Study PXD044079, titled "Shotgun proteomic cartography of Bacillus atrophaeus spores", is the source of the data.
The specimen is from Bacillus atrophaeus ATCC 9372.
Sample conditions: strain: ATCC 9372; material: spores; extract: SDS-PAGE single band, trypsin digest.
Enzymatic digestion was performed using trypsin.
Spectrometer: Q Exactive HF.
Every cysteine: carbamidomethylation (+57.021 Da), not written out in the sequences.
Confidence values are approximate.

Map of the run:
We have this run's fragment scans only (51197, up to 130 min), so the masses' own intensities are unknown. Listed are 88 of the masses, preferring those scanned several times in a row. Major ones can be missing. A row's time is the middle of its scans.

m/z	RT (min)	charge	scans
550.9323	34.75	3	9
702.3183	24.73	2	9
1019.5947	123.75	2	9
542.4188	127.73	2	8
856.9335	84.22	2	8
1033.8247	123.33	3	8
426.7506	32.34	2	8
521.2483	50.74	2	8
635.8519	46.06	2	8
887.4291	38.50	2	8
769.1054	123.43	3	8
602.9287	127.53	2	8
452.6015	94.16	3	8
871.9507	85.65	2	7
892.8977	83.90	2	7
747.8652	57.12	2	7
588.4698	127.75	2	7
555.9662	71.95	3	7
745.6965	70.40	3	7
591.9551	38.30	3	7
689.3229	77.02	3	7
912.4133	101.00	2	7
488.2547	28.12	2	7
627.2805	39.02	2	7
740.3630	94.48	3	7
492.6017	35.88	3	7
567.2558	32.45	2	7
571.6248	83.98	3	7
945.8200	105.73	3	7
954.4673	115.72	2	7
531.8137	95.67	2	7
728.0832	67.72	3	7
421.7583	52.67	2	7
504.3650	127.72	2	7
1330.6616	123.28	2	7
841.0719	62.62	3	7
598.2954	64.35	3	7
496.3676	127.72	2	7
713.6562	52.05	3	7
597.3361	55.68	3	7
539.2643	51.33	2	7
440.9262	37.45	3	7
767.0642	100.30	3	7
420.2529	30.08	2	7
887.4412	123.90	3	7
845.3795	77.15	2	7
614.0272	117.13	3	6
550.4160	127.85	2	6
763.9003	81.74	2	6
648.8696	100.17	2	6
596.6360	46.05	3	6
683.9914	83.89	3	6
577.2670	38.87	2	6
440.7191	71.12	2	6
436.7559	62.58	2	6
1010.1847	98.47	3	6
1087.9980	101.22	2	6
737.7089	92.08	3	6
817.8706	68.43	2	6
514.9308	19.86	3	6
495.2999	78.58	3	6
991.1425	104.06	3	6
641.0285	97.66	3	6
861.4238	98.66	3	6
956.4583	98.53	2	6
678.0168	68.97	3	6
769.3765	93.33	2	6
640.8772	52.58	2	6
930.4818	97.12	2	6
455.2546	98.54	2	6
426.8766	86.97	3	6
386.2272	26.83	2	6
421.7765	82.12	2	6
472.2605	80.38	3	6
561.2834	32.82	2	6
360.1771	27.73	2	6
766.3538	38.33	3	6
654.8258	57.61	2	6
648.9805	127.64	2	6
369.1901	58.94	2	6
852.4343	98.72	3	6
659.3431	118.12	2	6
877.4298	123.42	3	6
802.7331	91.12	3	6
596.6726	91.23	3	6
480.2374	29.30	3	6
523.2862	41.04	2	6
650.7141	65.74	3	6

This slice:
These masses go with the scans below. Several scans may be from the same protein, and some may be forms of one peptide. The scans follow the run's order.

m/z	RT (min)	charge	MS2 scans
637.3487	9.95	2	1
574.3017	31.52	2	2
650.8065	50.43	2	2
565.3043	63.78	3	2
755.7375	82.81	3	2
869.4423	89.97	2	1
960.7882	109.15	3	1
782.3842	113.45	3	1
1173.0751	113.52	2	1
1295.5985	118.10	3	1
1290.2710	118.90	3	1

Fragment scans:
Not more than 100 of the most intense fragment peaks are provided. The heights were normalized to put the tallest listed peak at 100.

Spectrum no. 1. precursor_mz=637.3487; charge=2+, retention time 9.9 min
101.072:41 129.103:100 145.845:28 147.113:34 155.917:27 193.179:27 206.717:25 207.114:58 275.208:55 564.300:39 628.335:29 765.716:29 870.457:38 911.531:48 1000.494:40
Rank 1: SFQHKEIEKK
Probability: 90%
Protein: Leucine--tRNA ligase (leuS, A0ABM5M0D6)
Ion assignments:
101.072  Imm-Q
129.103  y1-H2O
147.113  y1
207.114  a2
275.208  y2
564.300  b9²⁺
911.531  y7

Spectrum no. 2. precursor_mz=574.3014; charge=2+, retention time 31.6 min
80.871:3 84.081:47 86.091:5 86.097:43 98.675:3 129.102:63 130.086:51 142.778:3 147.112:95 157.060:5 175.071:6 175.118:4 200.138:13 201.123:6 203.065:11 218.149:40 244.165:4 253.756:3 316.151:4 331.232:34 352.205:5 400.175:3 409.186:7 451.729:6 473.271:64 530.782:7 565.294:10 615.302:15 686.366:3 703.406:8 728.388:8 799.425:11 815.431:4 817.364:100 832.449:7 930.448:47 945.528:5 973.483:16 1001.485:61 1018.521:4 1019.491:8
Rank 1: SDLERTDLAK
Probability: 99%
Protein: Leucine--tRNA ligase (leuS, A0ABM5M0D6)
Ion assignments:
84.081  Imm-K-NH3
86.097  Imm-L/I
129.102  y1-H2O
130.086  y1-NH3
147.112  y1
175.071  a2
200.138  y2-H2O
201.123  y2-NH3
203.065  b2
218.149  y2
316.151  b3
331.232  y3
352.205  y6²⁺
409.186  b7²⁺
473.271  y8²⁺
530.782  y9²⁺
565.294  precursor-H2O²⁺
703.406  y6
817.364  b7
832.449  y7
930.448  b8
945.528  y8
1001.485  b9

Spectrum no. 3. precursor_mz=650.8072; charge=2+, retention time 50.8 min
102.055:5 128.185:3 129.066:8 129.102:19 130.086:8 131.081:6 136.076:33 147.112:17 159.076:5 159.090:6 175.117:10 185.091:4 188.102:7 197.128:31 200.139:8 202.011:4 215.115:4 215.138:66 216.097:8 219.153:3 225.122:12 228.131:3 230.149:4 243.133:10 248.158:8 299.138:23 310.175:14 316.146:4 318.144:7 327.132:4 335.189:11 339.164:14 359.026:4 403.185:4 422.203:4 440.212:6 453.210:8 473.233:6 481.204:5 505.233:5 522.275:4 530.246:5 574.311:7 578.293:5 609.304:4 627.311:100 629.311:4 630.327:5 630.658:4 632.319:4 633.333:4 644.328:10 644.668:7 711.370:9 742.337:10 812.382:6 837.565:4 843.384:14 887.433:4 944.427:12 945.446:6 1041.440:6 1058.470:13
Rank 1: EINTTDPGYYK
Probability: 99%
Protein: Leucine--tRNA ligase (leuS, A0ABM5M0D6)
Ion assignments:
102.055  a1
129.102  y1-H2O
130.086  y1-NH3
136.076  Imm-Y
147.112  y1
188.102  internal NT-CO
200.139  internal IN-CO
215.138  a2
216.097  internal NT
225.122  b2-H2O
228.131  internal IN
243.133  b2
299.138  internal YY-CO
310.175  y2
318.144  internal PGY
327.132  internal YY
339.164  b3-H2O
440.212  b4-H2O
473.233  y3
481.204  internal PGYY
627.311  y5
742.337  y6
843.384  y7
944.427  y8
1041.440  y9-NH3
1058.470  y9

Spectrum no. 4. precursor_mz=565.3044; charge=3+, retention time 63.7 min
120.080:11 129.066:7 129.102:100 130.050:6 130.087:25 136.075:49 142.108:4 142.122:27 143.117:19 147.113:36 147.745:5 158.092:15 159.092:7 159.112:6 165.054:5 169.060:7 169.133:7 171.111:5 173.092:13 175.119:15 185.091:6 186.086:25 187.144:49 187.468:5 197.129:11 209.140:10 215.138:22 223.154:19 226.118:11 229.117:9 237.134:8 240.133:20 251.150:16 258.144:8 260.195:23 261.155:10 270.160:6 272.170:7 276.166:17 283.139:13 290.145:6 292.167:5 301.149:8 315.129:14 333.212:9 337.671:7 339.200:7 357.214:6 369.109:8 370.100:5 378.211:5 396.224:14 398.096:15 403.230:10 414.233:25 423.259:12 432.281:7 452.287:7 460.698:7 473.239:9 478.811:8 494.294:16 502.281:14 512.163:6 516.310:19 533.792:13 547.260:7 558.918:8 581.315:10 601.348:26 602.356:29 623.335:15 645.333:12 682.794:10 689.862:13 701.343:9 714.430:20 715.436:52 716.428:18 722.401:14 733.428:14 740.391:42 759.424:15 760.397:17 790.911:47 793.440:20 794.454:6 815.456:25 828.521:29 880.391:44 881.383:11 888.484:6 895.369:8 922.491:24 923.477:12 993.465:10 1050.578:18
Rank 1: ITTAEQKEAVEAYIK
Probability: 99%
Protein: Leucine--tRNA ligase (leuS, A0ABM5M0D6)
Ion assignments:
129.102  y1-H2O
130.087  y1-NH3
136.075  Imm-Y
147.113  y1
187.144  a2
197.129  b2-H2O
215.138  b2
260.195  y2
423.259  y3
494.294  y4
581.315  y10-NH3²⁺
623.335  y5
645.333  y11-H2O²⁺
689.862  y12²⁺
722.401  y6
740.391  y13²⁺
790.911  y14²⁺
793.440  y7
922.491  y8
1050.578  y9

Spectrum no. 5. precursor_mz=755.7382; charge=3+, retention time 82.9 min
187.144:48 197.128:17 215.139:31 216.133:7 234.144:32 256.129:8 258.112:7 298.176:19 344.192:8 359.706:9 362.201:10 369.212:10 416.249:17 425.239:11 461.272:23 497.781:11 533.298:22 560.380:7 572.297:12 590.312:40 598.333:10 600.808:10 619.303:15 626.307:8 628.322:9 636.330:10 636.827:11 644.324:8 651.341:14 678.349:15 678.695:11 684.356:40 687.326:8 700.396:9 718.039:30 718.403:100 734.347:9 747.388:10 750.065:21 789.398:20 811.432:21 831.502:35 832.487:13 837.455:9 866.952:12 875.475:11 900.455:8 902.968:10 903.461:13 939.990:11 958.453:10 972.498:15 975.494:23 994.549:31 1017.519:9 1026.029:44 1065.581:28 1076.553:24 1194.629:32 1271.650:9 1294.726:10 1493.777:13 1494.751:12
Relative to scan 4, the neutral mass is about 571.30 Da heavier. The peaks in common include scan 4's b2. Moved by the same mass: that scan's y1 to 718.403 (y6 here), y2 to 831.502 (y7 here), y3 to 994.549 (y8 here), y4 to 1065.581 (y9 here), y5 to 1194.629 (y10 here).
Rank 1: ITTAEQKEAVEAYIKEVQSK
Probability: 99%
Protein: Leucine--tRNA ligase (leuS, A0ABM5M0D6)
Ion assignments:
187.144  a2
197.128  b2-H2O
215.139  b2
216.133  y2-H2O
234.144  y2
298.176  b3-H2O
344.192  y3-H2O
359.706  y6²⁺
362.201  y3
369.212  b4-H2O
416.249  y7²⁺
461.272  y4
497.781  y8²⁺
533.298  y9²⁺
572.297  y5-H2O
590.312  y5
600.808  b11²⁺
626.307  b6-H2O
636.330  b12²⁺
636.827  b12²⁺ iso1
644.324  b6
684.356  y18³⁺
700.396  y6-H2O
718.039  y19³⁺
718.403  y6
747.388  y13²⁺
750.065  precursor-NH3³⁺
811.432  y14²⁺
831.502  y7
866.952  y15-NH3²⁺
875.475  y15²⁺
902.968  b16²⁺
903.461  b16²⁺ iso1
939.990  y16²⁺
972.498  b9
975.494  y17²⁺
994.549  y8
1017.519  y18-NH3²⁺
1026.029  y18²⁺
1065.581  y9
1076.553  y19²⁺
1194.629  y10
1271.650  b12
1493.777  y13

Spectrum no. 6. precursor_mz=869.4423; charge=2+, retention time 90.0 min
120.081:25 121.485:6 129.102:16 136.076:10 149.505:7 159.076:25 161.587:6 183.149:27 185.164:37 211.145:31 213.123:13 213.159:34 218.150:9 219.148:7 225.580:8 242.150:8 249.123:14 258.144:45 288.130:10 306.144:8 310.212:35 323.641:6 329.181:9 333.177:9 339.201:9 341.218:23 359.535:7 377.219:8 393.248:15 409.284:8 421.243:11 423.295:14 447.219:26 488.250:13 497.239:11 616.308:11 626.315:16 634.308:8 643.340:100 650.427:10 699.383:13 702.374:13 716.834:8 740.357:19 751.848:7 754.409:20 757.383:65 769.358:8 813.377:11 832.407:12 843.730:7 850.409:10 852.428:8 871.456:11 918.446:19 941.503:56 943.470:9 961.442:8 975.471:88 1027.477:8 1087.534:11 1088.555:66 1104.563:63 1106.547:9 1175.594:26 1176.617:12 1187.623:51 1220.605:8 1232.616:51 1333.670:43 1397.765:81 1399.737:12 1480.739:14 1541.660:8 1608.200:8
Rank 1: TGVFTGAYAINPVNGEK
Probability: 99%
Protein: Leucine--tRNA ligase (leuS, A0ABM5M0D6)
Ion assignments:
120.081  Imm-F
129.102  y1-H2O
136.076  Imm-Y
159.076  b2
249.123  internal FT
258.144  b3
306.144  internal FTG
333.177  y3
447.219  y4
488.250  b5-H2O
616.308  b7-H2O
626.315  y6-NH3
643.340  y6
740.357  y7-NH3
757.383  y7
850.409  b9-H2O
941.503  y9
1087.534  y10-NH3
1104.563  y10
1175.594  y11
1232.616  y12
1333.670  y13
1480.739  y14
Further peaks fit a co-eluting peptide: VLQPIVIGSENEIQAK, charge 2, m/z 869.49; its peaks: b2 213.159, y2 218.150, b3 341.218, y6 702.374, y8 918.446, y9 975.471, y10 1088.555, y11 1187.623, y13 1397.765

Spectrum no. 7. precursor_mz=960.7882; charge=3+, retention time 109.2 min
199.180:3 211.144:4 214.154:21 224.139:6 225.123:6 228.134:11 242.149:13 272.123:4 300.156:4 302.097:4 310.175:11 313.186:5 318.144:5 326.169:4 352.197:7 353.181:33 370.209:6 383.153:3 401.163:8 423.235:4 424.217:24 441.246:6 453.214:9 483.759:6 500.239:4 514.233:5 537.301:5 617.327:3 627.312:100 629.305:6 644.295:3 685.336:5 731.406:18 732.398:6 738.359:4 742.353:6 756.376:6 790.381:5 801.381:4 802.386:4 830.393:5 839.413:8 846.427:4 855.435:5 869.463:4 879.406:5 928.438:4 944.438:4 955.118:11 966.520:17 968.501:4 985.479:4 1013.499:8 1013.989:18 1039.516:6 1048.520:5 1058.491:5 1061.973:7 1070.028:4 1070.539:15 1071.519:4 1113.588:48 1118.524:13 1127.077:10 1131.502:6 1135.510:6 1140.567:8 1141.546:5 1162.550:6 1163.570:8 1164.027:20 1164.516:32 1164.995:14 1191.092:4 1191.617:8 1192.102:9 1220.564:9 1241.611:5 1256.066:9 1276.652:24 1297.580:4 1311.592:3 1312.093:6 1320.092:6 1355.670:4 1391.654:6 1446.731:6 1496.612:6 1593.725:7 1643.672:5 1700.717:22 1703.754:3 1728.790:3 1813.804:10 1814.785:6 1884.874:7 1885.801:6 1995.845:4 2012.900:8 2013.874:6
Compared with scan 3, the neutral mass is about 1579.74 Da heavier. The peaks in common include that scan's y2, y5, y6, y8 and y9.
Rank 1: QIQALGFSYDWDREINTTDPGYYK
Probability: 99%
Protein: Leucine--tRNA ligase (leuS, A0ABM5M0D6)
Ion assignments:
214.154  a2
224.139  b2-H2O
225.123  b2-NH3
242.149  b2
310.175  y2
313.186  internal IQA
318.144  internal PGY
352.197  b3-H2O
353.181  b3-NH3
370.209  b3
423.235  b4-H2O
424.217  b4-NH3
441.246  b4
537.301  b5-NH3
627.312  y5
742.353  y6
879.406  y14²⁺
944.438  y8
955.118  precursor-NH3³⁺
1058.491  y9
1061.973  y17²⁺
1070.028  b18²⁺
1118.524  b19-H2O²⁺
1135.510  y18²⁺
1164.027  y19²⁺
1220.564  y20²⁺
1256.066  y21²⁺
1311.592  y22-NH3²⁺
1312.093  y22-NH3²⁺ iso1
1320.092  y22²⁺

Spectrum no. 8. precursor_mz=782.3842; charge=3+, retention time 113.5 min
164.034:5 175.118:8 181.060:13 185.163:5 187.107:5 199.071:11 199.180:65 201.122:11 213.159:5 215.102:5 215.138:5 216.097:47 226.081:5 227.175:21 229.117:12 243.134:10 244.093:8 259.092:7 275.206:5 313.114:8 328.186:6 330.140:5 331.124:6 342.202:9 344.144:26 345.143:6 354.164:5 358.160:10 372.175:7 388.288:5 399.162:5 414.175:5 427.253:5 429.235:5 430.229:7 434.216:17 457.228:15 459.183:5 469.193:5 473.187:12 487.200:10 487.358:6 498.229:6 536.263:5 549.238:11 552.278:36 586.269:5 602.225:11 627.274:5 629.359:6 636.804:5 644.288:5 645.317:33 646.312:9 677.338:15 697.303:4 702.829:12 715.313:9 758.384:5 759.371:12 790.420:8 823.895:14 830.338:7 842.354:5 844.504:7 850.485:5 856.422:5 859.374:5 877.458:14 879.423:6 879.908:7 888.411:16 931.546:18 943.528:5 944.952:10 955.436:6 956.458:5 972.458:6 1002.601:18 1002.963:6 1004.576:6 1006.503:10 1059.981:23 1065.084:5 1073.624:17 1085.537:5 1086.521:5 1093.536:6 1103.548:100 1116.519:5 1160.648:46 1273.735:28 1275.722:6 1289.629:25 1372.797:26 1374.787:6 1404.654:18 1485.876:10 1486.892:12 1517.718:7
Rank 1: LLDDLEELDWPESIKDMQR
Probability: 99%
Protein: Leucine--tRNA ligase (leuS, A0ABM5M0D6)
Ion assignments:
175.118  y1
199.180  a2
201.122  internal SI
215.138  internal LE-CO
227.175  b2
229.117  internal LD
243.134  internal LE
259.092  internal EE
342.202  b3
344.144  internal LDD
354.164  internal LEE-H2O
358.160  internal DLE
372.175  internal LEE
399.162  internal DWP
429.235  a4
430.229  y7-H2O²⁺
434.216  y3
457.228  b4
473.187  internal DDLE
487.200  internal DLEE
549.238  y4
552.278  y9²⁺
636.804  y10-NH3²⁺
645.317  y10²⁺
677.338  y5
702.829  y11²⁺
759.371  y12²⁺
790.420  y6
823.895  y13²⁺
877.458  y7
879.908  y14-NH3²⁺
888.411  y14²⁺
944.952  y15²⁺
956.458  b16²⁺
1006.503  y8
1059.981  y17²⁺
1085.537  y9-H2O
1086.521  y9-NH3
1103.548  y9
1116.519  y18²⁺
1289.629  y10
1404.654  y11
1517.718  y12
Further peaks fit a co-eluting peptide: SQNESVDVIVISAASELDVIKK, charge 3, m/z 782.09; its peaks: b2 216.097, y2 275.206, b3 330.140, y3 388.288, b4 459.183, y4 487.358, b8 859.374, y8 931.546, b9 972.458, y11 1160.648, y12 1273.735, y13 1372.797, y14 1485.876

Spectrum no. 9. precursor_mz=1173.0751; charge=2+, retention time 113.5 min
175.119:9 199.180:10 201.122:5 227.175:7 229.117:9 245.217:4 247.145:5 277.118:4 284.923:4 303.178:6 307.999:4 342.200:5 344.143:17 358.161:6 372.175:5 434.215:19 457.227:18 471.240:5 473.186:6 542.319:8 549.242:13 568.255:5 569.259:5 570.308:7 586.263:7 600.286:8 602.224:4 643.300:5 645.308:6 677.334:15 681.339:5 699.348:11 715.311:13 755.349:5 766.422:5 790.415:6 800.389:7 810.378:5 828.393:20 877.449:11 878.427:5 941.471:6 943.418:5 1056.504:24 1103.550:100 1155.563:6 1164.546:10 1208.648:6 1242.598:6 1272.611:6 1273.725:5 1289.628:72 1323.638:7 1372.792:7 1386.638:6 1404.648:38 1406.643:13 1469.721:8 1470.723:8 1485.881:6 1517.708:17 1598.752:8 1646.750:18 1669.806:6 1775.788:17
The same neutral mass as scan 8, at another charge and at about the same time. Shared peaks include that scan's y5, y6, y7, y9, y10, y10²⁺, y11 and y12.
Rank 1: LLDDLEELDWPESIKDMQR
Probability: 99%
Protein: Leucine--tRNA ligase (leuS, A0ABM5M0D6)
Ion assignments:
175.119  y1
199.180  a2
201.122  internal SI
227.175  b2
229.117  internal LD
303.178  y2
342.200  b3
344.143  internal LDD
358.161  internal DLE
372.175  internal LEE
434.215  y3
457.227  b4
473.186  internal DDLE
542.319  a5
549.242  y4
570.308  b5
645.308  y10²⁺
677.334  y5
681.339  b6-H2O
699.348  b6
790.415  y6
810.378  b7-H2O
828.393  b7
877.449  y7
941.471  b8
1056.504  b9
1103.550  y9
1164.546  precursor-NH3²⁺
1242.598  b10
1272.611  y10-NH3
1289.628  y10
1386.638  y11-H2O
1404.648  y11
1517.708  y12
1646.750  y13
1775.788  y14

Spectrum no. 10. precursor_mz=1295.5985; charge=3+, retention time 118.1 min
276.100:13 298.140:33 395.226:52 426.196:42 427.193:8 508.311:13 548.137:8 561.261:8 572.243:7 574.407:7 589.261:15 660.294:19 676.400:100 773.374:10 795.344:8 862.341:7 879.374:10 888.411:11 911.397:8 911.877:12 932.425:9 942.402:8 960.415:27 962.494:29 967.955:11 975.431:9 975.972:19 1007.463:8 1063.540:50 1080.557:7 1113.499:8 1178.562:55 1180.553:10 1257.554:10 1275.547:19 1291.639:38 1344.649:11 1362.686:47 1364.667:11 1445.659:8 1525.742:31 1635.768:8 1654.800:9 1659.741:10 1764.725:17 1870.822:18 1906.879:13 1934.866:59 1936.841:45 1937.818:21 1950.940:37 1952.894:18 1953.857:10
Rank 1: M(+15.99)QGYDVLHPMGWDAFGLPAEQYALDTGNDPAIFTK
Probability: 90%
Protein: Leucine--tRNA ligase (leuS, A0ABM5M0D6)
Ion assignments:
276.100  b2
298.140  internal PAE
395.226  y3
426.196  internal PAEQ
508.311  y4
589.261  internal PAEQY
660.294  internal PAEQYA
676.400  y6
911.397  b16²⁺
932.425  a8
942.402  b8-H2O
960.415  b8
962.494  y9
975.972  y18²⁺
1007.463  b18-H2O²⁺
1063.540  y10
1178.562  y11
1291.639  y12
1362.686  y13
1525.742  y14
1764.725  b15
1934.866  b17
1950.940  y18

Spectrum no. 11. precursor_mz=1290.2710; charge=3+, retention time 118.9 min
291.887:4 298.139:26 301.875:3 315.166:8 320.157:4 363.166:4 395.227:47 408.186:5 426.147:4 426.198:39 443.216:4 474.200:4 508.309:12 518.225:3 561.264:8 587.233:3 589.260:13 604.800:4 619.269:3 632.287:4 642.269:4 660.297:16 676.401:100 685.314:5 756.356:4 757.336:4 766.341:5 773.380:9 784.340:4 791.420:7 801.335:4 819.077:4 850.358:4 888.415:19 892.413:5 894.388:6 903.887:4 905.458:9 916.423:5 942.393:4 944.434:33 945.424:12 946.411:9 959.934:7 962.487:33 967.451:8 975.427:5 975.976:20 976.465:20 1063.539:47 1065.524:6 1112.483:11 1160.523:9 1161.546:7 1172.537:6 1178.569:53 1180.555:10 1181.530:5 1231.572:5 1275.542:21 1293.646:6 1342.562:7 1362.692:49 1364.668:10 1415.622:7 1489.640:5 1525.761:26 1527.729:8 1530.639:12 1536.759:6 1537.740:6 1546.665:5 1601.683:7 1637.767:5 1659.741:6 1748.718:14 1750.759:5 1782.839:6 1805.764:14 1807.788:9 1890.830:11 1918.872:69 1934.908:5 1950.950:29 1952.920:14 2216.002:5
Relative to scan 10, this peptide measures about 15.98 Da lighter. The peaks in common include that scan's y6, y9, y10, y11, y13, y14, y18 and y18²⁺. Shifted by that mass: scan 10's b8 to 944.434, b17 to 1918.872.
Rank 1: MQGYDVLHPMGWDAFGLPAEQYALDTGNDPAIFTK
Probability: 99%
Protein: Leucine--tRNA ligase (leuS, A0ABM5M0D6)
Ion assignments:
298.139  internal PAE
363.166  internal QYA
395.227  y3
426.198  internal PAEQ
508.309  y4
589.260  internal PAEQY
660.297  internal PAEQYA
676.401  y6
791.420  y7
801.335  b14²⁺
894.388  b16-H2O²⁺
905.458  y8
944.434  b8
959.934  b17²⁺
962.487  y9
967.451  y18-NH3²⁺
975.976  y18²⁺
1063.539  y10
1161.546  y11-NH3
1172.537  b10
1178.569  y11
1362.692  y13
1415.622  b12
1525.761  y14
1530.639  b13
1601.683  b14
1637.767  y30²⁺
1782.839  y16
1805.764  b16
1918.872  b17
1934.908  precursor²⁺
1950.950  y18
2216.002  b20

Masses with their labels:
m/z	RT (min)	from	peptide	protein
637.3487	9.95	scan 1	SFQHKEIEKK	leuS
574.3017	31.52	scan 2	SDLERTDLAK	leuS
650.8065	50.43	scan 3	EINTTDPGYYK	leuS
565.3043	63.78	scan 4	ITTAEQKEAVEAYIK	leuS
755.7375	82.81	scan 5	ITTAEQKEAVEAYIKEVQSK	leuS
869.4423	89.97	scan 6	TGVFTGAYAINPVNGEK	leuS
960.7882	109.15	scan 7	QIQALGFSYDWDREINTTDPGYYK	leuS
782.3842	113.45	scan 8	LLDDLEELDWPESIKDMQR	leuS
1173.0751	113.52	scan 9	LLDDLEELDWPESIKDMQR	leuS
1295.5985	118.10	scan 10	M(+15.99)QGYDVLHPMGWDAFGLPAEQYALDTGNDPAIFTK	leuS
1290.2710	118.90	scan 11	MQGYDVLHPMGWDAFGLPAEQYALDTGNDPAIFTK	leuS

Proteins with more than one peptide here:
- Scans 1, 2, 3, 4, 5, 6, 7, 8, 9, 10 and 11: 9 peptides of Leucine--tRNA ligase (leuS, A0ABM5M0D6). These scans cover residues 2-11, 67-101, 110-133, 201-219, 269-298 and 301-317 of its 804 residues.